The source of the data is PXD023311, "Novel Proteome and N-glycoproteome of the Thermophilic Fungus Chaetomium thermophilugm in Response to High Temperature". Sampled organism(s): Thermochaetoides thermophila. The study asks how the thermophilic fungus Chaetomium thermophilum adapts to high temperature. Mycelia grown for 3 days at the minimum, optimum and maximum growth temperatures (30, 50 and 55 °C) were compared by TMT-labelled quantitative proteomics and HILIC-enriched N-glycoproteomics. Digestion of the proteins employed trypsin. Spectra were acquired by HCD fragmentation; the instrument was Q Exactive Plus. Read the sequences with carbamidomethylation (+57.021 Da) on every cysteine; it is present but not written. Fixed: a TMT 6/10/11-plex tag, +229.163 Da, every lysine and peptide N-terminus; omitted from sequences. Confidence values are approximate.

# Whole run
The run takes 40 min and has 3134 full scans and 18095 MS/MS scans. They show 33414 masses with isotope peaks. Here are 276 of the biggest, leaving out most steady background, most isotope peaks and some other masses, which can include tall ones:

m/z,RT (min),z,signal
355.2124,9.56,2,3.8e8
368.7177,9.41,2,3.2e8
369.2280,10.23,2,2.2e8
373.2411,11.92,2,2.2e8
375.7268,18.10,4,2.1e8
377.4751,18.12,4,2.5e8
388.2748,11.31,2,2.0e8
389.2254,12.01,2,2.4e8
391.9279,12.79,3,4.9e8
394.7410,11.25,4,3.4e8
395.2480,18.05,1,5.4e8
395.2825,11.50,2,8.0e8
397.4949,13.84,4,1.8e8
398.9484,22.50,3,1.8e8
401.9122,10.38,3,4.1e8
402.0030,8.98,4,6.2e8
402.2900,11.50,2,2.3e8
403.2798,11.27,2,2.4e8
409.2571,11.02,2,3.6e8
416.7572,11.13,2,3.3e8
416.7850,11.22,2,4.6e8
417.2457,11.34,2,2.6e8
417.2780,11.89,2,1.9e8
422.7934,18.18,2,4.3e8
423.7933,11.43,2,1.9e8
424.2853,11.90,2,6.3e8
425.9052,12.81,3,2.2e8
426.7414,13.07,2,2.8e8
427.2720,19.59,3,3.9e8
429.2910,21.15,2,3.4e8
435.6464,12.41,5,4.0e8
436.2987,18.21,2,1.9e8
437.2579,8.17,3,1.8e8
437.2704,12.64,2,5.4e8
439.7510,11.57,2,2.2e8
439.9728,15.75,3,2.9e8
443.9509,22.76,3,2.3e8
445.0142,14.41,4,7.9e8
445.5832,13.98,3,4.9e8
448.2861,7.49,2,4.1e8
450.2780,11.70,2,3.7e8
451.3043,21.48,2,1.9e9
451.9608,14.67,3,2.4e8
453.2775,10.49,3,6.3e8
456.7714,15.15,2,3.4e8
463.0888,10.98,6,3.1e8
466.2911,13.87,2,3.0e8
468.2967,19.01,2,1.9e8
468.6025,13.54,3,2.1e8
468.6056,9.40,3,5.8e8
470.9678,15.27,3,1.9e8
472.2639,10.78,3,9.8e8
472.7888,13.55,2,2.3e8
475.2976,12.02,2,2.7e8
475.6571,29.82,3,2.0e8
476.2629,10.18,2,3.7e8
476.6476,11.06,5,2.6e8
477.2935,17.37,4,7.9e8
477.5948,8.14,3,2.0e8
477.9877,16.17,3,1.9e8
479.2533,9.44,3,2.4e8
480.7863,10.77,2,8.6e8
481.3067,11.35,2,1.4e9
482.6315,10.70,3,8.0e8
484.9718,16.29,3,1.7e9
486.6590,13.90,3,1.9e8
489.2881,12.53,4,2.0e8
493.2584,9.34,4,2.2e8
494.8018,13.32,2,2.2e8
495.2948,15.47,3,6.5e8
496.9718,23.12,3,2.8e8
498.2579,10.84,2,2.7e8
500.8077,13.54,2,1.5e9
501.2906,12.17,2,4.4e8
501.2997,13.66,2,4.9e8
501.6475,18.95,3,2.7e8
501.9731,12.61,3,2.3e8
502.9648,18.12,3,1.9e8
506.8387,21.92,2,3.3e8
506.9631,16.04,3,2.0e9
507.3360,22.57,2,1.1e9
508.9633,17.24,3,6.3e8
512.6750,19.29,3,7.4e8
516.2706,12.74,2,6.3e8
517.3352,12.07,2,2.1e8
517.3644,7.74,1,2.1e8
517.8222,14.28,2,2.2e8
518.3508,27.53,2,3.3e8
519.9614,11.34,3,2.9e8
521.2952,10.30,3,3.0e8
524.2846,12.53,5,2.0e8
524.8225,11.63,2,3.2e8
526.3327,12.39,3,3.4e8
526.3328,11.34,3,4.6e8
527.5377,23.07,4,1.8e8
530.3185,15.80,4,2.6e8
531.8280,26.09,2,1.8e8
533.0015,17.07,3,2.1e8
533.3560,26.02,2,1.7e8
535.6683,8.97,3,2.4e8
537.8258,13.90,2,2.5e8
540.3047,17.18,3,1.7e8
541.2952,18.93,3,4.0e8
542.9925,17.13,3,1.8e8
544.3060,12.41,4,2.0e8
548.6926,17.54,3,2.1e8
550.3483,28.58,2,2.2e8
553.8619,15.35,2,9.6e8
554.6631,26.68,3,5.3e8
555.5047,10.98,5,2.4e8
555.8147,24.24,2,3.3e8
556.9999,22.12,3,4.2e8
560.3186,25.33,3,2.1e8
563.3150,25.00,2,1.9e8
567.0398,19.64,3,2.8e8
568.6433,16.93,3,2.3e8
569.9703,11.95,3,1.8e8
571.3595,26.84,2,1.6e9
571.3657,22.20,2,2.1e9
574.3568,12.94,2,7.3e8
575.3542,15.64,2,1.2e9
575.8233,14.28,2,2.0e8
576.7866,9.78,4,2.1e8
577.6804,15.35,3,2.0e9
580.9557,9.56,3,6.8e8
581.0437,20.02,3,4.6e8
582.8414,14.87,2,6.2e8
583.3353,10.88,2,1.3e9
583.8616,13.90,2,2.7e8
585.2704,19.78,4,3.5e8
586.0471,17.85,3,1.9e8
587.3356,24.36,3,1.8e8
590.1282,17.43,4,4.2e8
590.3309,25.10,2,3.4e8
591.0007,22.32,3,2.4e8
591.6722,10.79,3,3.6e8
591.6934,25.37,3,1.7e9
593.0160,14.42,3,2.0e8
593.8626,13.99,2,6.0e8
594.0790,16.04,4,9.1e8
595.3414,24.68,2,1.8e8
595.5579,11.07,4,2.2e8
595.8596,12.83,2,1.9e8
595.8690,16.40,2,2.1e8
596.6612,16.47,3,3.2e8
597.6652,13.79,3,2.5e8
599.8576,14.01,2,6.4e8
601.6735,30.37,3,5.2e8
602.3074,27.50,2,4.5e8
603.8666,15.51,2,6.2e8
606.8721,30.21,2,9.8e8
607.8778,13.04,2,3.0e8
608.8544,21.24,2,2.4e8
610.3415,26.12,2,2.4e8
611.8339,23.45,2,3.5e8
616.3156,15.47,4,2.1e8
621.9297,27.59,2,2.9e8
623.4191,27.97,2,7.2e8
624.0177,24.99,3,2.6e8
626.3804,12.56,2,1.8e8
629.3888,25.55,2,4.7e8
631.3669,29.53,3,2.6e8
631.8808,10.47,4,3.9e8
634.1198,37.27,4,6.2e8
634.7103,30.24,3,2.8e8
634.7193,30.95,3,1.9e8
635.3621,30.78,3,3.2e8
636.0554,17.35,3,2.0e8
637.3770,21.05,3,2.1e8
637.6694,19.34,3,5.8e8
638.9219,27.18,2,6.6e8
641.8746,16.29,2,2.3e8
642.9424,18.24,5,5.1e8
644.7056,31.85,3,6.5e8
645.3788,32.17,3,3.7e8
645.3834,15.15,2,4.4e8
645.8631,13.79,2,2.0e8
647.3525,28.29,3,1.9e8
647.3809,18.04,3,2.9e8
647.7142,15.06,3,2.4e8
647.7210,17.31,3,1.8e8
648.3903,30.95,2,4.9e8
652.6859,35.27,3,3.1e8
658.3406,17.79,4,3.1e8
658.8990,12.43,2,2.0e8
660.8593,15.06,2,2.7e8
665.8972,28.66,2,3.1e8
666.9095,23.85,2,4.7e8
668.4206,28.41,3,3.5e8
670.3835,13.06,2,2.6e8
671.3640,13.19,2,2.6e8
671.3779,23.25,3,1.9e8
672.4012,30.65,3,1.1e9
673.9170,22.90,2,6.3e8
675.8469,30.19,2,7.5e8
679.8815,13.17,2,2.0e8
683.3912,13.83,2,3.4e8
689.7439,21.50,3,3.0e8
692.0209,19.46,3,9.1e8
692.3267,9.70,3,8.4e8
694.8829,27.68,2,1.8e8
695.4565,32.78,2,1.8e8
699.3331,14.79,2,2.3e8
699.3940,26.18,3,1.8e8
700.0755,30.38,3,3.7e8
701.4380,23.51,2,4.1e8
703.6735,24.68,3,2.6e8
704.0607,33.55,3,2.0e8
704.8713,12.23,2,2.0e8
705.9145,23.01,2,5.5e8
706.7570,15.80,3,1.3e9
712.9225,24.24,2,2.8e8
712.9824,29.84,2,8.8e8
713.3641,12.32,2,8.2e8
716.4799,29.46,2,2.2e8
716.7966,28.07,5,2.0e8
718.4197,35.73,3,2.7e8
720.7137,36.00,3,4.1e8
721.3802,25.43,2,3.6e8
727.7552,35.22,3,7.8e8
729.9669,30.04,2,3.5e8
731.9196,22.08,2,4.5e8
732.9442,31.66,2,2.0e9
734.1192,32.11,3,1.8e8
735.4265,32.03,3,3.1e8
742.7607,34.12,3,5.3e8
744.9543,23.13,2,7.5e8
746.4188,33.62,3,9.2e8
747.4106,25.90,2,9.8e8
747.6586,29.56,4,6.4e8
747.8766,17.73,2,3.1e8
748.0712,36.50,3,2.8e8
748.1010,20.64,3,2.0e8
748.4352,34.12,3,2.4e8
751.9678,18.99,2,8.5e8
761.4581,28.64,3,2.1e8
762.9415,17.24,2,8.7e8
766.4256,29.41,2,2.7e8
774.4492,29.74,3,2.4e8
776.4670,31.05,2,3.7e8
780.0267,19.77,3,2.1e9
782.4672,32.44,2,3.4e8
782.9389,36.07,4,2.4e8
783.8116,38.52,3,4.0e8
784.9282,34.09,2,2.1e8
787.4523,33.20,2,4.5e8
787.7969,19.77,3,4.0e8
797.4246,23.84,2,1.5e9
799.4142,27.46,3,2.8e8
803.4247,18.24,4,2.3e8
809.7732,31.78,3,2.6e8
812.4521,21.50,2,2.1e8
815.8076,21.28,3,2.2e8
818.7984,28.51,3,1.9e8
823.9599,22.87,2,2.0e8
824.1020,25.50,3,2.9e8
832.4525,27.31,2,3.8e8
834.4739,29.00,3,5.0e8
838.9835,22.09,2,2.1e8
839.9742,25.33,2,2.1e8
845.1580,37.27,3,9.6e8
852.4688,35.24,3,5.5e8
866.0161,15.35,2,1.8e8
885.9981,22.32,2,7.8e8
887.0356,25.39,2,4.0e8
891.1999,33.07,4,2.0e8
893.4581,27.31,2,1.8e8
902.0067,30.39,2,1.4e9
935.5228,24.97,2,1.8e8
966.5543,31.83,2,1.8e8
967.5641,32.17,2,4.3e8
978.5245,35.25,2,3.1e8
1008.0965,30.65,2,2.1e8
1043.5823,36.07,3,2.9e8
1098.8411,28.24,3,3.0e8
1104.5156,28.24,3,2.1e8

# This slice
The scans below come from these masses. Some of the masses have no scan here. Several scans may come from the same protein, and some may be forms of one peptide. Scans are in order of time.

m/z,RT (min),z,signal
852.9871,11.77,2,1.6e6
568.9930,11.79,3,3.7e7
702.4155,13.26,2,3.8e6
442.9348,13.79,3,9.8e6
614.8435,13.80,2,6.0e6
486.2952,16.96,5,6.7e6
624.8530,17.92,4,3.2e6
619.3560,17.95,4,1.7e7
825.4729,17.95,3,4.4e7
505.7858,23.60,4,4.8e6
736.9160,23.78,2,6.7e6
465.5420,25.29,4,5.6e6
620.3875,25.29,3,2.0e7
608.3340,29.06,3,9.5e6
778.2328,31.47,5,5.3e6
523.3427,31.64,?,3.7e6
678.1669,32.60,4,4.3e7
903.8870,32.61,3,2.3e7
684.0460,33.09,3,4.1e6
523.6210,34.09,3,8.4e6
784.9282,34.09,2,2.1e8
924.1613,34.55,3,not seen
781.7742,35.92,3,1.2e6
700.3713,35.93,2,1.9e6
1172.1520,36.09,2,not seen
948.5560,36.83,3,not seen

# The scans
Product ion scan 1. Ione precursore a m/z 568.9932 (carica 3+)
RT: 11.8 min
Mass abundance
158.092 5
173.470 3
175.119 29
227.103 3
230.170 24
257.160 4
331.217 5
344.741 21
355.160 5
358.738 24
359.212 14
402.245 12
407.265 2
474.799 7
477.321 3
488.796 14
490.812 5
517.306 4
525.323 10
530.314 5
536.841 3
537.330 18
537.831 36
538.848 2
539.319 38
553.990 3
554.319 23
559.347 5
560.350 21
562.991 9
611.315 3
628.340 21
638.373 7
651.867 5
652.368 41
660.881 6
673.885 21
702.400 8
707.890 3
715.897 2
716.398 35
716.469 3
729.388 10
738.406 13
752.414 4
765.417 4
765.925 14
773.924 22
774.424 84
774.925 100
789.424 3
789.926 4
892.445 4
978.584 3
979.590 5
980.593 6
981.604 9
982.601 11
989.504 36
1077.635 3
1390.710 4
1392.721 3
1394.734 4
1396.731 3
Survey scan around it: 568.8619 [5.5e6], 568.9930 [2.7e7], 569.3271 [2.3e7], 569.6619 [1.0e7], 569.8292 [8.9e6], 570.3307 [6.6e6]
Rank 1: EKPYTPEQVR (very strong)
Peak labels: y(1)-NH3+ 158.092, y(1)+ 175.119, int. PE 227.103, intact tag 230.170, y(2)-NH3+ 257.160, a(1)+ 331.217, int. PEQ 355.160, b(2)++ 358.738, b(1)+ 359.212, y(3)+ 402.245, b(3)++ 407.265, b(4)++ 488.796, b(5)-H2O++ 530.314, b(5)++ 539.319, precursor-H2O+++ 562.991, y(5)-NH3+ 611.315, y(5)+ 628.340, b(7)++ 652.368, y(9)++ 673.885, b(8)-NH3++ 707.890, b(8)++ 716.398, b(2)+ 716.469, y(6)+ 729.388, b(9)++ 765.925, y(7)+ 892.445, y(8)+ 989.504, b(5)+ 1077.635

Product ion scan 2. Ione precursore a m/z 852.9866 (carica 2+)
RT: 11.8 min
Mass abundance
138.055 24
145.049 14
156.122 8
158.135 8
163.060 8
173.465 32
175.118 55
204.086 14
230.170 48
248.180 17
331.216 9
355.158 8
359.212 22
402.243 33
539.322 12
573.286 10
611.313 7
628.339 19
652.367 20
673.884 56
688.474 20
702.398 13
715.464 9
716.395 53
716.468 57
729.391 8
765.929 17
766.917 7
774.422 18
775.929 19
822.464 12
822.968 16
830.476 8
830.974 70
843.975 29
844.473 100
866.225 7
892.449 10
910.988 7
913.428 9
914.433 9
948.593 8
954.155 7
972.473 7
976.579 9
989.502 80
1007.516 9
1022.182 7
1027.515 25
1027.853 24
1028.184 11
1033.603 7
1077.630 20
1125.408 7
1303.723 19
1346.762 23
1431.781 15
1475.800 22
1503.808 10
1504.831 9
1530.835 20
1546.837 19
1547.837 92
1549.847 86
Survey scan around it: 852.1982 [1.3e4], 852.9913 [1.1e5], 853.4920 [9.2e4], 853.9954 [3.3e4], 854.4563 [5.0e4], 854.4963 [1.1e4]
Same neutral mass as scan 1, in a different charge state and at about the same time. The peaks in common include scan 1's b(9)++, y(1)+, y(3)+, y(5)+, y(6)+, y(7)+, y(8)+ and y(9)++.
Rank 1: EKPYTPEQVR (very strong)
Peak labels: y(1)+ 175.118, intact tag 230.170, a(1)+ 331.216, int. PEQ 355.158, b(1)+ 359.212, y(3)+ 402.243, b(5)++ 539.322, y(5)-NH3+ 611.313, y(5)+ 628.339, b(7)++ 652.367, y(9)++ 673.884, a(2)+ 688.474, b(8)++ 716.395, b(2)+ 716.468, y(6)+ 729.391, b(9)++ 765.929, precursor-H2O++ 843.975, precursor-NH3++ 844.473, y(7)+ 892.449, a(4)+ 948.593, y(8)-NH3+ 972.473, b(4)+ 976.579, y(8)+ 989.502, b(5)+ 1077.630, b(7)+ 1303.723, y(9)+ 1346.762, b(8)+ 1431.781

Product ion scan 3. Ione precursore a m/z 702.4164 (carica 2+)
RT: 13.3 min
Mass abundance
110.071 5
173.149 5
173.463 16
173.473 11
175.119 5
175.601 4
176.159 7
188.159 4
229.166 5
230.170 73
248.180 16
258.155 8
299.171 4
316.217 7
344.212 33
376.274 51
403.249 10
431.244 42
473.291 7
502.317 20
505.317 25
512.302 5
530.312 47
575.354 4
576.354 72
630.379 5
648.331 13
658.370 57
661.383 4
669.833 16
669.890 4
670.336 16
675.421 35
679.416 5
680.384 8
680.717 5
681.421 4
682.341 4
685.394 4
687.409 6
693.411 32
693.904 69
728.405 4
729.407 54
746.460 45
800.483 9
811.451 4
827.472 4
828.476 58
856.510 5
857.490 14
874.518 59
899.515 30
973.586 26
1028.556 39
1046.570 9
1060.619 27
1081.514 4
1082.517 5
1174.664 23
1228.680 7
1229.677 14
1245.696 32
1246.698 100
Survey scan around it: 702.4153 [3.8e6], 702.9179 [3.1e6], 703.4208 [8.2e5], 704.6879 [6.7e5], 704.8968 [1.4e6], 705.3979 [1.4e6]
Rank 1: NSVQAVAEK (very strong)
Peak labels: intact tag 230.170, int. VQA 299.171, a(1)+ 316.217, b(1)+ 344.212, y(1)+ 376.274, a(2)+ 403.249, b(2)+ 431.244, a(3)+ 502.317, y(2)+ 505.317, b(3)-H2O+ 512.302, b(3)+ 530.312, y(3)+ 576.354, a(4)+ 630.379, b(4)+ 658.370, y(4)+ 675.421, precursor-H2O++ 693.411, precursor-NH3++ 693.904, b(5)+ 729.407, y(5)+ 746.460, a(6)+ 800.483, b(6)-NH3+ 811.451, b(6)+ 828.476, y(6)-H2O+ 856.510, y(6)-NH3+ 857.490, y(6)+ 874.518, b(7)+ 899.515, y(7)+ 973.586, b(8)+ 1028.556, y(8)+ 1060.619

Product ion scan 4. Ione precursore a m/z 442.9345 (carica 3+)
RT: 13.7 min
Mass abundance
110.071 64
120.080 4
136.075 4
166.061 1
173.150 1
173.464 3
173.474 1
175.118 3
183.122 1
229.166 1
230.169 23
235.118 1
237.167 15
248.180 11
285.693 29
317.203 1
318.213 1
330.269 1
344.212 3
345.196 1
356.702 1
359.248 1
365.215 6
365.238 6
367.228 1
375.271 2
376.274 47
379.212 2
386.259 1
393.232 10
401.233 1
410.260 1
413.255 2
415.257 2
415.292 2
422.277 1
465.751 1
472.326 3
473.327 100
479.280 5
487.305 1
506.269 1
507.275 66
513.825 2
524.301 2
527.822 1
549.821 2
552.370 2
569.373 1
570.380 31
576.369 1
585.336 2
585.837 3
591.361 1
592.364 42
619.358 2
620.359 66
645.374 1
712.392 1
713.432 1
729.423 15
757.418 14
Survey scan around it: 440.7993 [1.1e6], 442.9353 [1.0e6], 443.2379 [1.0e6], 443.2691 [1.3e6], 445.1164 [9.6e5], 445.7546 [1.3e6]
Rank 1: YNLHPPK (very strong)
Peak labels: imm. H 110.071, imm. Y 136.075, intact tag 230.169, int. HP 235.118, y(2)++ 237.167, y(3)++ 285.693, y(1)-NH3+ 359.248, a(1)+ 365.238, y(1)+ 376.274, b(4)++ 379.212, b(1)+ 393.232, y(2)+ 473.327, a(2)+ 479.280, b(2)+ 507.275, y(3)-H2O+ 552.370, y(3)+ 570.380, a(3)+ 592.364, b(3)+ 620.359, a(4)+ 729.423, b(4)+ 757.418

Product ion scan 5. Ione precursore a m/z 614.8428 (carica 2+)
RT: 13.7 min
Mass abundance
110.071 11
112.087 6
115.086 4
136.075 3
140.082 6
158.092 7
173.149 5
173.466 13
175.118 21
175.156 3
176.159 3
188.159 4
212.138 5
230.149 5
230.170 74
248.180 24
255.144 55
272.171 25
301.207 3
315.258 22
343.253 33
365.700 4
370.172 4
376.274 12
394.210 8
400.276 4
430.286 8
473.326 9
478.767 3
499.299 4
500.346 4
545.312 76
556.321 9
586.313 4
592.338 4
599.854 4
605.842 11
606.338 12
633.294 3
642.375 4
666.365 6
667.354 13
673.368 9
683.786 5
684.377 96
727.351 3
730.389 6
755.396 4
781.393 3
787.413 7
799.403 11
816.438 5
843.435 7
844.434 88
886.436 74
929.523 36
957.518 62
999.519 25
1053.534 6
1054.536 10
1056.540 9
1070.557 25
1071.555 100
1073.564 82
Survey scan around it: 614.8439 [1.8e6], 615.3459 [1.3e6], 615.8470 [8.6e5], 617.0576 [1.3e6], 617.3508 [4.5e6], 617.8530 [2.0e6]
Rank 1: ISDQGGGIPR (very strong)
Peak labels: imm. R-NH3 112.087, y(1)-NH3+ 158.092, y(1)+ 175.118, intact tag 230.170, y(2)-NH3+ 255.144, y(2)+ 272.171, a(1)+ 315.258, b(1)+ 343.253, b(2)+ 430.286, y(5)+ 499.299, b(3)+ 545.312, y(6)+ 556.321, precursor-H2O++ 605.842, precursor-H2O++ isotope 606.338, y(7)-NH3+ 667.354, b(4)+ 673.368, y(7)+ 684.377, b(5)+ 730.389, y(8)-H2O+ 781.393, b(6)+ 787.413, y(8)+ 799.403, a(7)+ 816.438, b(7)+ 844.434, y(9)+ 886.436, a(8)+ 929.523, b(8)+ 957.518

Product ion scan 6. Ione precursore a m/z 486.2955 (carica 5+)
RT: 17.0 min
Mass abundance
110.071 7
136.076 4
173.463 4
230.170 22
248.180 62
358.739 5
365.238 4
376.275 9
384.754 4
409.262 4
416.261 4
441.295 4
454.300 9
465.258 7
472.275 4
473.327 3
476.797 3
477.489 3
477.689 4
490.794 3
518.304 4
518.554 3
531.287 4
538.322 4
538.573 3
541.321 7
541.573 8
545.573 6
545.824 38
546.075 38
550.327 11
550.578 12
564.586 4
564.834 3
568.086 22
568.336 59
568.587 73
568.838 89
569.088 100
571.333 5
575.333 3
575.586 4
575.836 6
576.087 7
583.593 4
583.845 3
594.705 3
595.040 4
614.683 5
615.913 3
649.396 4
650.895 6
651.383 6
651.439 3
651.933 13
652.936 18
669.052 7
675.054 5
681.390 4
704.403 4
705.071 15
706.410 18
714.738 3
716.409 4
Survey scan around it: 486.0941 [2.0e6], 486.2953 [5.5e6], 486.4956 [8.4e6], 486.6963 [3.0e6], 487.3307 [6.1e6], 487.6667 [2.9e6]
Rank 1: unidentified

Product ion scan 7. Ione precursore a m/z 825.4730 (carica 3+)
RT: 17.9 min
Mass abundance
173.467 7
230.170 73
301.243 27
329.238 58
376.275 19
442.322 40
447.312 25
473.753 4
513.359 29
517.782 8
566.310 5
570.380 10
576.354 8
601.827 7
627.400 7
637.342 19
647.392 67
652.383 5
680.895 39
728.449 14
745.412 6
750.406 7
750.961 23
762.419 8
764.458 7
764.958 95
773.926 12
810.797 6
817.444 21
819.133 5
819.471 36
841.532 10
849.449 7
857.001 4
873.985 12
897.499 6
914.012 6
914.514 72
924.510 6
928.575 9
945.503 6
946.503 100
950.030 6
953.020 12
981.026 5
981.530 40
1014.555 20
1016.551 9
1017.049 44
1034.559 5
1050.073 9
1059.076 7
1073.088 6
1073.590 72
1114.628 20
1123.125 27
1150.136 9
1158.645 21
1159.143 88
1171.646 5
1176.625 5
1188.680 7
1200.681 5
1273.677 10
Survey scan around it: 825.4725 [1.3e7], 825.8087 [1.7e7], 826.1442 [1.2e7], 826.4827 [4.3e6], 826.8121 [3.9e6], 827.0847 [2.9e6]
Rank 1: VLAGGTLSGEGKPSDAEAK (very strong)
Peak labels: intact tag 230.170, a(1)+ 301.243, b(1)+ 329.238, y(1)+ 376.275, b(2)+ 442.322, y(2)+ 447.312, y(7)++ 473.753, b(3)+ 513.359, b(4)+ 570.380, y(3)+ 576.354, b(5)+ 627.400, y(4)+ 647.392, y(8)++ 652.383, y(9)++ 680.895, b(6)+ 728.449, y(10)++ 745.412, y(5)+ 762.419, b(12)++ 764.958, y(11)++ 773.926, y(12)++ 817.444, precursor-H2O+++ 819.471, b(7)+ 841.532, y(6)+ 849.449, b(14)++ 857.001, y(13)++ 873.985, b(15)++ 914.514, y(14)++ 924.510, y(7)+ 946.503, b(16)++ 950.030, y(15)++ 953.020, y(16)++ 981.530, b(17)++ 1014.555, y(17)++ 1017.049, b(18)++ 1050.073, y(18)++ 1073.590, b(10)+ 1114.628, b(11)+ 1171.646

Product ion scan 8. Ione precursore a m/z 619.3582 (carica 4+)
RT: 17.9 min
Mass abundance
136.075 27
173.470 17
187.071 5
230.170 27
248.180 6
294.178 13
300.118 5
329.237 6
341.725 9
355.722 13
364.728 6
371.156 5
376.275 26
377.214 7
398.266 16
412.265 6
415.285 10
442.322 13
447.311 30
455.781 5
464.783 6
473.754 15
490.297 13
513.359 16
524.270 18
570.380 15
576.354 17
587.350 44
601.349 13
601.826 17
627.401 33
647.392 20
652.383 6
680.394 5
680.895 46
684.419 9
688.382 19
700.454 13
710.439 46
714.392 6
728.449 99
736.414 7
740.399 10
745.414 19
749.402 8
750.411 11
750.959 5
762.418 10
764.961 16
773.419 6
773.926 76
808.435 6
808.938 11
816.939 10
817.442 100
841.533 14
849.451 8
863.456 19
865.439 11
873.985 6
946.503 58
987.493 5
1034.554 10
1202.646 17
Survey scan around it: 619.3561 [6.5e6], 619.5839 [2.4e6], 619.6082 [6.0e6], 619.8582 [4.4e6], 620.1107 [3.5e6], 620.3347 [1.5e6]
Same neutral mass as scan 7, in a different charge state and at about the same time. Recurring here: that scan's y(7)+, y(7)++, y(8)++, y(9)++, y(10)++, y(11)++, y(12)++ and y(13)++.
Rank 1: VLAGGTLSGEGKPSDAEAK (very strong)
Peak labels: int. GE 187.071, intact tag 230.170, int. PSD 300.118, b(1)+ 329.237, int. PSDA 371.156, y(1)+ 376.275, int. GK 415.285, b(2)+ 442.322, y(2)+ 447.311, y(7)++ 473.754, b(3)+ 513.359, b(4)+ 570.380, y(3)+ 576.354, int. GEGK 601.349, b(5)+ 627.401, y(4)+ 647.392, y(8)++ 652.383, y(9)++ 680.895, a(6)+ 700.454, b(6)-H2O+ 710.439, b(6)+ 728.449, y(10)-H2O++ 736.414, y(10)++ 745.414, y(5)+ 762.418, b(12)++ 764.961, y(11)++ 773.926, y(12)-H2O++ 808.435, y(12)-H2O++ isotope 808.938, y(12)++ 817.442, b(7)+ 841.533, y(6)+ 849.451, y(13)++ 873.985, y(7)+ 946.503

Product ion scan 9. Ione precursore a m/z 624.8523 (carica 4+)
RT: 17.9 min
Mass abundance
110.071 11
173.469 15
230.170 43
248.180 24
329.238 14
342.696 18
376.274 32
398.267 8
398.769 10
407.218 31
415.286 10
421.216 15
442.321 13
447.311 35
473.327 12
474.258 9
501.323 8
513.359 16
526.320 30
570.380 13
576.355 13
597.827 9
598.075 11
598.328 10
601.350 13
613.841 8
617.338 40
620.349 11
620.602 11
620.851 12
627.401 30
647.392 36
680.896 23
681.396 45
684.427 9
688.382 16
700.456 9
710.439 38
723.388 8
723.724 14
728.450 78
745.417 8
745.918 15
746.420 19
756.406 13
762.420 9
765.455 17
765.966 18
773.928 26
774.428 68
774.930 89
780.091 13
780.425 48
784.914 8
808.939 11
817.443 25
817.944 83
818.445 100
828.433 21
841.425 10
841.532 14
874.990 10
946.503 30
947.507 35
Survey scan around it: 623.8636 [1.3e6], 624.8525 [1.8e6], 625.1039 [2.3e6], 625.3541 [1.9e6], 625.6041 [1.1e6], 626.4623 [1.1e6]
Against scan 8, this peptide measures about 21.98 Da heavier. Recurring here: that scan's b(7)+, y(1)+, y(2)+, y(3)+, y(4)+, y(5)+, y(7)+ and y(9)++. Moved by the same mass, divided by the ion's charge: that scan's y(10)++ to 756.406, y(11)++ to 784.914, y(12)++ to 828.433.
Rank 1: VLAGGTLSGEGKPSDAEAK with a sodium ion in place of a proton (+21.982 Da); the site is not settled (strong)
Peak labels: intact tag 230.170, b(1)+ 329.238, y(1)+ 376.274, b(2)+ 442.321, y(2)+ 447.311, b(3)+ 513.359, b(4)+ 570.380, y(3)+ 576.355, precursor-H2O++++ 620.349, precursor-H2O++++ isotope 620.602, precursor-H2O++++ 2nd isotope 620.851, b(5)+ 627.401, y(4)+ 647.392, y(9)++ 680.896, a(6)+ 700.456, b(6)-H2O+ 710.439, y(18)+++ 723.388, y(18)+++ isotope 723.724, b(6)+ 728.450, y(10)++ 756.406, y(5)+ 762.420, y(11)++ 784.914, y(12)++ 828.433, b(7)+ 841.532, y(7)+ 946.503, y(7)+ isotope 947.507

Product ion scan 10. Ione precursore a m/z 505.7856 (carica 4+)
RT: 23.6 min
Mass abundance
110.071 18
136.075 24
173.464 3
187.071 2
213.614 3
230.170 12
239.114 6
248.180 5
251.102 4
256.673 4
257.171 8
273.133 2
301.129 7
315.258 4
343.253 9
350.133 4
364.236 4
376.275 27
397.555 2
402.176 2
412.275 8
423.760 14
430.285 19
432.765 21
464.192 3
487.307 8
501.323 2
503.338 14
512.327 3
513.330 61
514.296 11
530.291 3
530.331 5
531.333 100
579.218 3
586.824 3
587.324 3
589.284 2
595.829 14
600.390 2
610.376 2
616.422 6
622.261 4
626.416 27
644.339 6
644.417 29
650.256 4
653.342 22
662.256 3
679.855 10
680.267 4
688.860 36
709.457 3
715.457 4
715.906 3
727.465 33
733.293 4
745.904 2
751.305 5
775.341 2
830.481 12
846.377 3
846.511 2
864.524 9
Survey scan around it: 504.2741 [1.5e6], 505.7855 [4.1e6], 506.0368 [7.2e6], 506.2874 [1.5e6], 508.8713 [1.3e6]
Rank 1: ISTIADYYHTIHK (very strong)
Peak labels: imm. H 110.071, imm. Y 136.075, int. AD 187.071, intact tag 230.170, int. HT 239.114, y(2)++ 257.171, int. YH-CO 273.133, int. YH 301.129, a(1)+ 315.258, b(1)+ 343.253, int. ADY 350.133, y(4)++ 364.236, y(1)+ 376.275, y(7)+++ 397.555, int. YHT 402.176, b(2)-H2O+ 412.275, y(5)-H2O++ 423.760, b(2)+ 430.285, y(5)++ 432.765, int. YYH 464.192, a(3)+ 503.338, y(2)+ 513.330, y(6)++ 514.296, b(3)+ 531.333, int. DYYH 579.218, y(7)-H2O++ 586.824, y(7)-H2O++ isotope 587.324, y(7)++ 595.829, a(4)+ 616.422, y(3)+ 626.416, y(8)-H2O++ 644.339, b(4)+ 644.417, y(8)++ 653.342, y(9)-H2O++ 679.855, y(9)++ 688.860, y(4)-H2O+ 709.457, b(5)+ 715.457, y(4)+ 727.465, b(6)+ 830.481, y(5)-H2O+ 846.511, y(5)+ 864.524

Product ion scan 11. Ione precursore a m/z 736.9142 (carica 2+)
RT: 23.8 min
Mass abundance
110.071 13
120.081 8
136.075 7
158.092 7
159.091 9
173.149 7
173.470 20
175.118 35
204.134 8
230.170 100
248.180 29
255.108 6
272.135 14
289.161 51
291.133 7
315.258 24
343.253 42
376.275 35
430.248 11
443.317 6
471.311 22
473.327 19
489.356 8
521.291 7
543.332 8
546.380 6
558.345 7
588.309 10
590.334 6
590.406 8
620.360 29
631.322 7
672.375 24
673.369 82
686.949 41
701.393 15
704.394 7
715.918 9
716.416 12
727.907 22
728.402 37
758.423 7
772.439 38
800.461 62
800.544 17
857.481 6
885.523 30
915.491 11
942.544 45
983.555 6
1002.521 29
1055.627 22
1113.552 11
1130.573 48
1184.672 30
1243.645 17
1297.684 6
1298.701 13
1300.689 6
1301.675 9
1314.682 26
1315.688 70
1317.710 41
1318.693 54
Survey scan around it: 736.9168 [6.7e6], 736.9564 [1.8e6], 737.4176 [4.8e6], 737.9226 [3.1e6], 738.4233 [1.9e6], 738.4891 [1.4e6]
Rank 1: LQSDVLGLENR (very strong)
Peak labels: y(1)-NH3+ 158.092, y(1)+ 175.118, intact tag 230.170, y(2)-NH3+ 272.135, y(2)+ 289.161, a(1)+ 315.258, b(1)+ 343.253, a(2)+ 443.317, b(2)+ 471.311, b(3)+ 558.345, y(5)+ 588.309, b(4)+ 673.369, y(6)+ 701.393, precursor-H2O++ 727.907, precursor-NH3++ 728.402, b(5)+ 772.439, y(7)+ 800.461, b(6)+ 885.523, y(8)+ 915.491, b(7)+ 942.544, y(9)+ 1002.521, b(8)+ 1055.627, y(10)-NH3+ 1113.552, y(10)+ 1130.573, b(9)+ 1184.672, b(10)+ 1298.701
Looks chimeric with: AEIEPITIK [z=2] - y(1)+ 376.275, b(2)+ 430.248, y(2)+ 489.356, b(3)+ 543.332, y(3)+ 590.406, b(4)+ 672.375, y(5)+ 800.544, b(7)+ 983.555

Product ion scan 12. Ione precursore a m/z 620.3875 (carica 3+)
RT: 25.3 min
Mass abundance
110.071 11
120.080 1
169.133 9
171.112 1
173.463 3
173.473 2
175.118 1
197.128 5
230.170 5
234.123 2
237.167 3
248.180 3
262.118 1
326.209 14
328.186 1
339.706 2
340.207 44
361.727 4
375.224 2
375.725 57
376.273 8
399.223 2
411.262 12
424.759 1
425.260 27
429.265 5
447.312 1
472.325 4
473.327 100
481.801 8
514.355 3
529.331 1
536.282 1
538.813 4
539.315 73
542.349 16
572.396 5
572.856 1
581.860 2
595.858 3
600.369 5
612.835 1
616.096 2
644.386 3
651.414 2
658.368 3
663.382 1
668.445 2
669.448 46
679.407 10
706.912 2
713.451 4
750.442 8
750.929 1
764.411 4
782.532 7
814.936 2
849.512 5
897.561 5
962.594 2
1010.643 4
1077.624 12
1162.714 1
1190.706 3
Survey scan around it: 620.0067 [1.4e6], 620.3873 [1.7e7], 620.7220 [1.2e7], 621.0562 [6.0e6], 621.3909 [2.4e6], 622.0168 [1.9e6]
Rank 1: AQIHAVLDLPVPK (very strong)
Peak labels: imm. H 110.071, int. PV-CO 169.133, int. AV 171.112, int. PV 197.128, intact tag 230.170, y(2)++ 237.167, int. VLD 328.186, b(4)++ 340.207, b(5)++ 375.725, y(1)+ 376.273, int. AVLD 399.223, b(6)++ 425.260, b(2)+ 429.265, y(2)+ 473.327, b(7)++ 481.801, a(3)+ 514.355, b(8)++ 539.315, b(3)+ 542.349, y(3)+ 572.396, b(9)++ 595.858, b(10)++ 644.386, a(4)+ 651.414, y(4)+ 669.448, b(4)+ 679.407, b(5)+ 750.442, y(5)+ 782.532, b(6)+ 849.512, y(6)+ 897.561, b(7)+ 962.594, y(7)+ 1010.643, b(8)+ 1077.624, a(9)+ 1162.714, b(9)+ 1190.706

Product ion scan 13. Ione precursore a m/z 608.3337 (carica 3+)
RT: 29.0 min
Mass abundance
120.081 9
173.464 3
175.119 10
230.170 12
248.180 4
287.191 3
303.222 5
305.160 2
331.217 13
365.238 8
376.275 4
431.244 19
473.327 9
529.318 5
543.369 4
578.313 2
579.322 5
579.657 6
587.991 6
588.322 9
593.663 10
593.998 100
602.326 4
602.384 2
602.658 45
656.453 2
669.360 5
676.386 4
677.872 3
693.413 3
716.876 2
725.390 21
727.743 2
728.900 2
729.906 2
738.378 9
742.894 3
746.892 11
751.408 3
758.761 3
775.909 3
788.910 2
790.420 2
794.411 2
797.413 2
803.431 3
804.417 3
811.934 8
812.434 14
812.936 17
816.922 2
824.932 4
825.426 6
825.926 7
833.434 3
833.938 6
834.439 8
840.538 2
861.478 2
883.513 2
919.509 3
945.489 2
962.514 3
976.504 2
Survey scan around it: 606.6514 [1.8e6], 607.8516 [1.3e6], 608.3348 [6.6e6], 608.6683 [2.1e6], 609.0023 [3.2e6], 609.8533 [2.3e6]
Rank 1: no peptide assigned

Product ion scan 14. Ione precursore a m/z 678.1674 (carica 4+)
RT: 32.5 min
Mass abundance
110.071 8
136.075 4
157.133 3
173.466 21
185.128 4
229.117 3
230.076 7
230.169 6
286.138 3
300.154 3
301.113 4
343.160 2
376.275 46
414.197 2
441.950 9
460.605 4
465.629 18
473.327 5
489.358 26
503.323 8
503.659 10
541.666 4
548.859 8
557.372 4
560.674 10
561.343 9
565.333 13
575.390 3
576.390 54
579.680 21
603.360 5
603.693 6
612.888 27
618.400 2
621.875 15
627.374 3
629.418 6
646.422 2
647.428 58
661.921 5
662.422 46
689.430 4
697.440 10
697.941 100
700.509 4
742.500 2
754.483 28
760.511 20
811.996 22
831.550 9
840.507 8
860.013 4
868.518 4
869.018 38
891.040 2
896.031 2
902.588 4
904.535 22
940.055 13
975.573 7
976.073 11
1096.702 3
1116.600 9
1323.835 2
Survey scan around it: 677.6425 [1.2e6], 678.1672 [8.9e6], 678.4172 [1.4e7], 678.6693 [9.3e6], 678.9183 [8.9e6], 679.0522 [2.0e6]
Rank 1: KIPIADQVAIDGGAAALASLK (very strong)
Peak labels: int. IA-CO 157.133, int. IA 185.128, int. ID 229.117, int. DGG 230.076, intact tag 230.169, int. IDG 286.138, int. IAD 300.154, int. DGGA 301.113, int. DQV 343.160, y(1)+ 376.275, int. ADQV 414.197, y(2)+ 489.358, b(6)++ 548.859, y(3)+ 576.390, b(7)++ 612.888, y(4)-H2O+ 629.418, y(4)+ 647.428, b(8)++ 662.422, b(9)-NH3++ 689.430, b(9)++ 697.941, b(2)+ 700.509, y(5)-H2O+ 742.500, b(10)++ 754.483, y(5)+ 760.511, b(11)++ 811.996, y(6)+ 831.550, b(12)++ 840.507, b(13)-H2O++ 860.013, b(13)++ 869.018, b(14)-NH3++ 896.031, y(7)+ 902.588, b(14)++ 904.535, b(15)++ 940.055, b(16)++ 975.573, b(16)++ isotope 976.073, b(6)+ 1096.702, b(8)+ 1323.835

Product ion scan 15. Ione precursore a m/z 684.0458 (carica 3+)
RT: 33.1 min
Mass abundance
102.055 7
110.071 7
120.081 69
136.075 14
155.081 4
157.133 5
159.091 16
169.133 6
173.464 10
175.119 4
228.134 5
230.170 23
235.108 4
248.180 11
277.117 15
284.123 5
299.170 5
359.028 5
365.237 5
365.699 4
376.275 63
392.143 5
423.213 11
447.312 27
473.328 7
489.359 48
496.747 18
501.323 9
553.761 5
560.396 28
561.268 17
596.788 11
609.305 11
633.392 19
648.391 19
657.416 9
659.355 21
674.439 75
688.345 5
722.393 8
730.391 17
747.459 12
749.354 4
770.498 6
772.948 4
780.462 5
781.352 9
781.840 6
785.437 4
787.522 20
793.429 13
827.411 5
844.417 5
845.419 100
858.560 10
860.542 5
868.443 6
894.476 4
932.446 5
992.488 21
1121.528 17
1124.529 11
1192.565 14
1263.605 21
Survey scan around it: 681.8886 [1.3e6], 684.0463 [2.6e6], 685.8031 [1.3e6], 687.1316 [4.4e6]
Rank 1: VNSEADFEAAINALK (very strong)
Peak labels: imm. E 102.055, imm. F 120.081, int. IN 228.134, intact tag 230.170, int. FE 277.117, int. AIN 299.170, y(1)+ 376.275, int. DFE 392.143, y(2)+ 489.359, y(3)+ 560.396, y(4)-NH3+ 657.416, b(4)+ 659.355, y(4)+ 674.439, b(5)+ 730.391, y(5)-NH3+ 770.498, y(5)+ 787.522, b(6)-H2O+ 827.411, b(6)+ 845.419, y(6)+ 858.560, b(7)+ 992.488, b(8)+ 1121.528, b(9)+ 1192.565, b(10)+ 1263.605

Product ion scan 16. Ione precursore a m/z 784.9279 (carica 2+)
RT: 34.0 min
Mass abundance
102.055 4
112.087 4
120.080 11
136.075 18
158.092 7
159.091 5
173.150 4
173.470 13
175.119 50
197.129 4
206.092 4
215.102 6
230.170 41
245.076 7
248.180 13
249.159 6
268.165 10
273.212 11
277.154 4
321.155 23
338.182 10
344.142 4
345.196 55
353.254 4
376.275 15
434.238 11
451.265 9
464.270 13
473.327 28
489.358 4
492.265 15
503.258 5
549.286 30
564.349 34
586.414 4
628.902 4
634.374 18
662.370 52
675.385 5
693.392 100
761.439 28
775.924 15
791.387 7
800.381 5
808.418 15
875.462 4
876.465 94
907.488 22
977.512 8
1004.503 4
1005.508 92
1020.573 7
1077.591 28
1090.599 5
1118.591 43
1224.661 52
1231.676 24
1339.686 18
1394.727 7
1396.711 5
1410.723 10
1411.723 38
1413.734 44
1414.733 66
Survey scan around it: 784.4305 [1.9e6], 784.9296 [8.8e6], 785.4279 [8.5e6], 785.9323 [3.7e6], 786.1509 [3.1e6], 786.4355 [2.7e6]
Rank 1: DFGIVDEILYR (very strong)
Peak labels: imm. E 102.055, imm. R-NH3 112.087, imm. F 120.080, imm. Y 136.075, y(1)-NH3+ 158.092, y(1)+ 175.119, int. VD 215.102, intact tag 230.170, int. DE 245.076, int. LY-CO 249.159, int. LY 277.154, y(2)-NH3+ 321.155, y(2)+ 338.182, int. VDE 344.142, b(1)+ 345.196, y(3)-NH3+ 434.238, y(3)+ 451.265, a(2)+ 464.270, b(2)+ 492.265, b(3)+ 549.286, y(4)+ 564.349, a(4)+ 634.374, b(4)+ 662.370, y(5)-H2O+ 675.385, y(5)+ 693.392, b(5)+ 761.439, precursor-H2O++ 775.924, y(6)-NH3+ 791.387, y(6)+ 808.418, b(6)+ 876.465, y(7)+ 907.488, a(7)+ 977.512, b(7)+ 1005.508, y(8)+ 1020.573, y(9)+ 1077.591, a(8)+ 1090.599, b(8)+ 1118.591, y(10)+ 1224.661, b(9)+ 1231.676, b(10)+ 1394.727

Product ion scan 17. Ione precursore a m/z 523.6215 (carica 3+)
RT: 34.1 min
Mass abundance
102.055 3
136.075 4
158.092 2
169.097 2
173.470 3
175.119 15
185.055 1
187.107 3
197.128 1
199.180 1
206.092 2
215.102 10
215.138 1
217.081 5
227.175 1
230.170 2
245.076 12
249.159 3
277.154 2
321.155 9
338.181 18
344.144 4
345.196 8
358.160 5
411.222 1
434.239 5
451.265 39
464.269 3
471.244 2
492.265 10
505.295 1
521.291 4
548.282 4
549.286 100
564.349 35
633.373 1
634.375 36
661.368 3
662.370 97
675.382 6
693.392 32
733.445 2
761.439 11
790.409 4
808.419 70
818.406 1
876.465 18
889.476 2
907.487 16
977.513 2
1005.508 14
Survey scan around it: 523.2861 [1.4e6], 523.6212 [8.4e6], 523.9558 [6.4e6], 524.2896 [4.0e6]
The same neutral mass as scan 16, at another charge and at about the same time. Shared peaks include scan 16's b(7)+, y(1)+, y(2)+, y(3)+, y(4)+, y(5)+, y(6)+ and y(7)+.
Rank 1: DFGIVDEILYR (very strong)
Peak labels: imm. E 102.055, imm. Y 136.075, y(1)-NH3+ 158.092, y(1)+ 175.119, int. VD-CO 187.107, int. IL-CO 199.180, int. VD 215.102, int. DE-CO 217.081, int. IL 227.175, intact tag 230.170, int. DE 245.076, int. LY-CO 249.159, int. LY 277.154, y(2)-NH3+ 321.155, y(2)+ 338.181, int. VDE 344.144, b(1)+ 345.196, int. DEI 358.160, y(3)-NH3+ 434.239, y(3)+ 451.265, a(2)+ 464.269, int. DEIL 471.244, b(2)+ 492.265, a(3)+ 521.291, b(3)+ 549.286, y(4)+ 564.349, a(4)+ 634.375, b(4)+ 662.370, y(5)-H2O+ 675.382, y(5)+ 693.392, a(5)+ 733.445, b(5)+ 761.439, y(6)-H2O+ 790.409, y(6)+ 808.419, b(6)+ 876.465, y(7)-H2O+ 889.476, y(7)+ 907.487, a(7)+ 977.513, b(7)+ 1005.508

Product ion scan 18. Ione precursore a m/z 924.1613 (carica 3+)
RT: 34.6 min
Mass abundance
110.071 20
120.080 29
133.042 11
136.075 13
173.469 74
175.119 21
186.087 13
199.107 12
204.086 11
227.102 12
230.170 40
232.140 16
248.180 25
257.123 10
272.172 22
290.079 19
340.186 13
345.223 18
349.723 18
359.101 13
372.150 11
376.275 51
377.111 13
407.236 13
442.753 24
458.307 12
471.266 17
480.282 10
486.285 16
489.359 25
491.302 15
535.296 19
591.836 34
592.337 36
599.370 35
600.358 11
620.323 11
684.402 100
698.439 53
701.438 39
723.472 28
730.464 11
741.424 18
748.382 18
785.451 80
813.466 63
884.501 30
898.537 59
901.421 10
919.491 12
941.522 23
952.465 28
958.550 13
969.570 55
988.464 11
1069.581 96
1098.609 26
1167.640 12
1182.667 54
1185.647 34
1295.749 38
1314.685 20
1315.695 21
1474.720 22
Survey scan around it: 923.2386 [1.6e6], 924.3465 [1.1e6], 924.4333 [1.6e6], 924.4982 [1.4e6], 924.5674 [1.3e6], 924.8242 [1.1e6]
Rank 1: unknown

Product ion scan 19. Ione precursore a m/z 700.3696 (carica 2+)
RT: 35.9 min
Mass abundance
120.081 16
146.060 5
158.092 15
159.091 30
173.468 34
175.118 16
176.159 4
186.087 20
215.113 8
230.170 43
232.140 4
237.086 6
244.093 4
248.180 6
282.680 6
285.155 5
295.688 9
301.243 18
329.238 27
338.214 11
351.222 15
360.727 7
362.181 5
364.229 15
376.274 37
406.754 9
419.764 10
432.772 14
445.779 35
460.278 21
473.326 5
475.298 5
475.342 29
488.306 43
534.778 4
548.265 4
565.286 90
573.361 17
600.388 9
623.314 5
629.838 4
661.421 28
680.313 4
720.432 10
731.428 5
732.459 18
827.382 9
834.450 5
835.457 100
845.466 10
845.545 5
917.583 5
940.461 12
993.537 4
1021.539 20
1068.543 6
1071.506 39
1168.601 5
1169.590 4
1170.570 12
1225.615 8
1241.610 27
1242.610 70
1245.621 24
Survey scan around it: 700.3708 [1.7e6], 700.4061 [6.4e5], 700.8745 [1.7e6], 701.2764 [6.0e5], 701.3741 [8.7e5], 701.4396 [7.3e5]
Rank 1: VMLFDWFGR (very strong)
Peak labels: imm. F 120.081, y(1)-NH3+ 158.092, imm. W 159.091, y(1)+ 175.118, y(2)-NH3+ 215.113, intact tag 230.170, y(2)+ 232.140, a(1)+ 301.243, b(1)+ 329.238, y(3)-NH3+ 362.181, b(2)+ 460.278, y(4)-NH3+ 548.265, y(4)+ 565.286, b(3)+ 573.361, y(5)+ 680.313, b(4)+ 720.432, y(6)+ 827.382, b(5)+ 835.457, y(7)+ 940.461, a(6)+ 993.537, b(6)+ 1021.539, y(8)+ 1071.506, b(7)+ 1168.601, b(8)+ 1225.615

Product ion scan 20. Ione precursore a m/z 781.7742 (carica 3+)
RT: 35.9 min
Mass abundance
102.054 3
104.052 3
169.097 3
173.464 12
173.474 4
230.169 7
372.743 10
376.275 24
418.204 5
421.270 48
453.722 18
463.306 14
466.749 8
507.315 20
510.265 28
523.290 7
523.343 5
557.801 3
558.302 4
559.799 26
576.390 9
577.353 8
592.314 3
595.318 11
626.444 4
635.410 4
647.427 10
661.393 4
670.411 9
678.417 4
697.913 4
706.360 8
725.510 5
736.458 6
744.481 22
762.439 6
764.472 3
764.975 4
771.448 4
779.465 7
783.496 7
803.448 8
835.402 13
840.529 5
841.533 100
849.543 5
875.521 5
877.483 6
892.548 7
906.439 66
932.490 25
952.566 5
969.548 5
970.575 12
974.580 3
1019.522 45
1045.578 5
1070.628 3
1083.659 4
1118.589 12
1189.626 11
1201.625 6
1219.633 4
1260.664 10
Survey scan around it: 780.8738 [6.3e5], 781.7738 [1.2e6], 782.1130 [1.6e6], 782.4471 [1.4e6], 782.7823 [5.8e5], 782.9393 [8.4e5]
Rank 1: DVFDEAIVAALEPPALSK (very strong)
Peak labels: imm. E 102.054, int. PA 169.097, intact tag 230.169, y(5)++ 372.743, y(1)+ 376.275, y(6)++ 421.270, y(2)+ 463.306, y(3)+ 576.390, y(4)+ 647.427, b(4)+ 706.360, y(5)+ 744.481, b(5)+ 835.402, y(6)+ 841.533, b(6)+ 906.439, y(7)-H2O+ 952.566, y(7)+ 970.575, b(7)+ 1019.522, y(8)+ 1083.659, b(8)+ 1118.589, b(9)+ 1189.626, b(10)+ 1260.664

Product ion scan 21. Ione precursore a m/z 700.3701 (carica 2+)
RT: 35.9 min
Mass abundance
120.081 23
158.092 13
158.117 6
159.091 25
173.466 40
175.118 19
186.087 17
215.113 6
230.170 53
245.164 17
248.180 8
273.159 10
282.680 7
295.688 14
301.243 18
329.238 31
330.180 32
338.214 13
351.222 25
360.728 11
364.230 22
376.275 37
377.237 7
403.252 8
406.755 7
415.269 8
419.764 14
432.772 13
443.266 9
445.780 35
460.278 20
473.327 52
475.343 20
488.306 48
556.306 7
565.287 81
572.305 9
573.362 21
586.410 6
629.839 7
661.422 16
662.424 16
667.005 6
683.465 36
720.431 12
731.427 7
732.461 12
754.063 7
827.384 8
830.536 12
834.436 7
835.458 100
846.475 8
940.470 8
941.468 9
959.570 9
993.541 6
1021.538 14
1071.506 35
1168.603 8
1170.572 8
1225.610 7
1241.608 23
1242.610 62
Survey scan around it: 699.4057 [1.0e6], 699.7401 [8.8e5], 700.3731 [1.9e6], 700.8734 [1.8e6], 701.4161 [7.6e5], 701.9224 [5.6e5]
Same precursor as scan 19 and at about the same time. Shared peaks include that scan's b(5)+, b(6)+, b(7)+, y(1)+, y(4)+, y(6)+, y(7)+ and y(8)+.
Rank 1: VMLFDWFGR (very strong)
Peak labels: imm. F 120.081, y(1)-NH3+ 158.092, imm. W 159.091, y(1)+ 175.118, y(2)-NH3+ 215.113, intact tag 230.170, a(1)+ 301.243, b(1)+ 329.238, b(2)+ 460.278, y(4)+ 565.287, b(3)+ 573.362, b(4)+ 720.431, y(6)+ 827.384, b(5)+ 835.458, y(7)+ 940.470, y(7)+ isotope 941.468, a(6)+ 993.541, b(6)+ 1021.538, y(8)+ 1071.506, b(7)+ 1168.603

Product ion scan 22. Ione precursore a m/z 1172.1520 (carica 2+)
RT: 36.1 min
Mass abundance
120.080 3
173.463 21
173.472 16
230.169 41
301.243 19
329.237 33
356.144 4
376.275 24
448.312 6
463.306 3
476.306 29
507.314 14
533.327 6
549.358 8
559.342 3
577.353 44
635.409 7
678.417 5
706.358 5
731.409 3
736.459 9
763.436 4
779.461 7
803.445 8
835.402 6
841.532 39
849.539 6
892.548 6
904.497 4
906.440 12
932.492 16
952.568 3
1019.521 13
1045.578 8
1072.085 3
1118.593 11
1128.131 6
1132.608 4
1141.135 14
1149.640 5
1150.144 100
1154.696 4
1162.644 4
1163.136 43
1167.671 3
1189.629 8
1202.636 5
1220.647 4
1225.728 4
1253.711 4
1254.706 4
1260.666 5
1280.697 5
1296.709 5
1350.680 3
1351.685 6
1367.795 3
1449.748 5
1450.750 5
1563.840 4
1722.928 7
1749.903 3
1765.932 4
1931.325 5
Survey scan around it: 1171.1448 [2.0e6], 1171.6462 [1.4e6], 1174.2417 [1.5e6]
Same neutral mass as scan 20, in a different charge state and at about the same time. Recurring here: that scan's b(6)+, b(7)+, b(8)+, b(9)+, b(10)+, y(1)+, y(2)+ and y(6)+.
Rank 1: DVFDEAIVAALEPPALSK (strong)
Peak labels: imm. F 120.080, intact tag 230.169, y(1)+ 376.275, y(2)+ 463.306, b(4)+ 706.358, b(5)+ 835.402, y(6)+ 841.532, b(6)+ 906.440, y(7)-H2O+ 952.568, b(7)+ 1019.521, b(8)+ 1118.593, y(9)+ 1154.696, b(9)+ 1189.629, y(10)+ 1225.728, b(10)+ 1260.666

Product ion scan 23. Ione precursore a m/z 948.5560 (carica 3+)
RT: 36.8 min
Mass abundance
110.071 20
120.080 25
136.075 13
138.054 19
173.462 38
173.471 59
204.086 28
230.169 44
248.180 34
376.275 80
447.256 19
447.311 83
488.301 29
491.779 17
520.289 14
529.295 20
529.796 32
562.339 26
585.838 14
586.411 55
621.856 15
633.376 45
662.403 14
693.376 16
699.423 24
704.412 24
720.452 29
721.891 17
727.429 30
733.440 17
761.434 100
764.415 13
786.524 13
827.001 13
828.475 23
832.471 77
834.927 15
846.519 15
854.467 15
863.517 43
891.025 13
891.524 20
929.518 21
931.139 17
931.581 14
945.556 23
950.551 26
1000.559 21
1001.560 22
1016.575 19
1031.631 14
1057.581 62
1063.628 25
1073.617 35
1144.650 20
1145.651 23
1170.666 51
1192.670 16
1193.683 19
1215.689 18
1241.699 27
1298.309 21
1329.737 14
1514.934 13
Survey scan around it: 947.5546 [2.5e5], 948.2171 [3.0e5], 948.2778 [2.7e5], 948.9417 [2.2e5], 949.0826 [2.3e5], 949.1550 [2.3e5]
Rank 1: ILTYPITIGSILHELSPYNIK (strong)
Peak labels: imm. H 110.071, imm. Y 136.075, intact tag 230.169, y(1)+ 376.275, b(4)+ 720.452, y(5)+ 863.517, b(14)++ 891.025, b(14)++ isotope 891.524, y(6)+ 950.551, b(7)+ 1031.631, y(7)+ 1063.628, y(8)+ 1192.670, y(8)+ isotope 1193.683, y(9)+ 1329.737, b(12)+ 1514.934

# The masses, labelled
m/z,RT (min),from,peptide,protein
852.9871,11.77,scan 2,EKPYTPEQVR,cysteine--tRNA ligase (G0SEM2)
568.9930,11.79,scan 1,EKPYTPEQVR,cysteine--tRNA ligase (G0SEM2)
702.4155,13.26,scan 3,NSVQAVAEK,Protein-serine/threonine kinase (G0SF91)
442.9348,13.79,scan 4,YNLHPPK,Uncharacterized protein (G0S549)
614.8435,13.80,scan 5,ISDQGGGIPR,Protein-serine/threonine kinase (G0SF91)
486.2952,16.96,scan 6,unlabelled,-
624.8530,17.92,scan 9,VLAGGTLSGEGKPSDAEAK + a sodium ion in place of a proton (+21.982 Da) (site open),cysteine--tRNA ligase (G0SEM2)
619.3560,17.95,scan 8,VLAGGTLSGEGKPSDAEAK,cysteine--tRNA ligase (G0SEM2)
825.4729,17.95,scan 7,VLAGGTLSGEGKPSDAEAK,cysteine--tRNA ligase (G0SEM2)
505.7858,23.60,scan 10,ISTIADYYHTIHK,Uncharacterized protein (G0S549)
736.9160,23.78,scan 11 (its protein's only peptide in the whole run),LQSDVLGLENR,Kinetochore protein Sos7 coiled-coil domain-containing protein (G0S0Z7) (rests on one peptide)
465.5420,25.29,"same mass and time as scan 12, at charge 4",AQIHAVLDLPVPK,Phosphoribosylaminoimidazole carboxylase (G0SBU5)
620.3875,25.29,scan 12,AQIHAVLDLPVPK,Phosphoribosylaminoimidazole carboxylase (G0SBU5)
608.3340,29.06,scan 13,unlabelled,-
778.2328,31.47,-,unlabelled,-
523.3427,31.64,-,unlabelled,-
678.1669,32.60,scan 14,KIPIADQVAIDGGAAALASLK,Phosphoribosylaminoimidazole carboxylase (G0SBU5)
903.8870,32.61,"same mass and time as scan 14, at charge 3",KIPIADQVAIDGGAAALASLK,Phosphoribosylaminoimidazole carboxylase (G0SBU5)
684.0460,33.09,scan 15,VNSEADFEAAINALK,Phosphoribosylaminoimidazole carboxylase (G0SBU5)
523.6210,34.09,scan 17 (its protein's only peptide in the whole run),DFGIVDEILYR,ATP-dependent Clp protease proteolytic subunit (G0SH21) (rests on one peptide)
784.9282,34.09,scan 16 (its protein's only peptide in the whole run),DFGIVDEILYR,ATP-dependent Clp protease proteolytic subunit (G0SH21) (rests on one peptide)
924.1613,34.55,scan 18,unlabelled,-
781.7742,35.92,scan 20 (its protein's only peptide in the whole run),DVFDEAIVAALEPPALSK,Cell division control protein 42-like protein (G0SHG7) (rests on one peptide)
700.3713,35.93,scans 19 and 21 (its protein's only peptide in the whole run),VMLFDWFGR,Transcription factor regA-like protein (G0S1P2) (rests on one peptide)
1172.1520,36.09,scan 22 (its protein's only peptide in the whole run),DVFDEAIVAALEPPALSK,Cell division control protein 42-like protein (G0SHG7) (rests on one peptide)
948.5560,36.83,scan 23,ILTYPITIGSILHELSPYNIK,Uncharacterized protein (G0S549)

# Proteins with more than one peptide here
- Scans 1, 2, 7, 8 and 9: 2 peptides of cysteine--tRNA ligase (CTHT_0064250, G0SEM2, Chaetomium thermophilum). These scans cover residues 198-207 and 247-265 of its 907 residues.
- Scans 3 and 5: 2 peptides of Protein-serine/threonine kinase (CTHT_0061220, G0SF91, Chaetomium thermophilum). These scans cover residues 253-261 and 294-303 of its 448 residues.
- Scans 4, 10 and 23: 3 peptides of Uncharacterized protein (CTHT_0024080, G0S549, Chaetomium thermophilum). These scans cover residues 246-266, 284-290 and 377-389 of its 506 residues.
- Scans 12, 14 and 15: 3 peptides of Phosphoribosylaminoimidazole carboxylase (CTHT_0054820, G0SBU5, Chaetomium thermophilum). These scans cover residues 130-150, 177-191 and 314-326 of its 614 residues.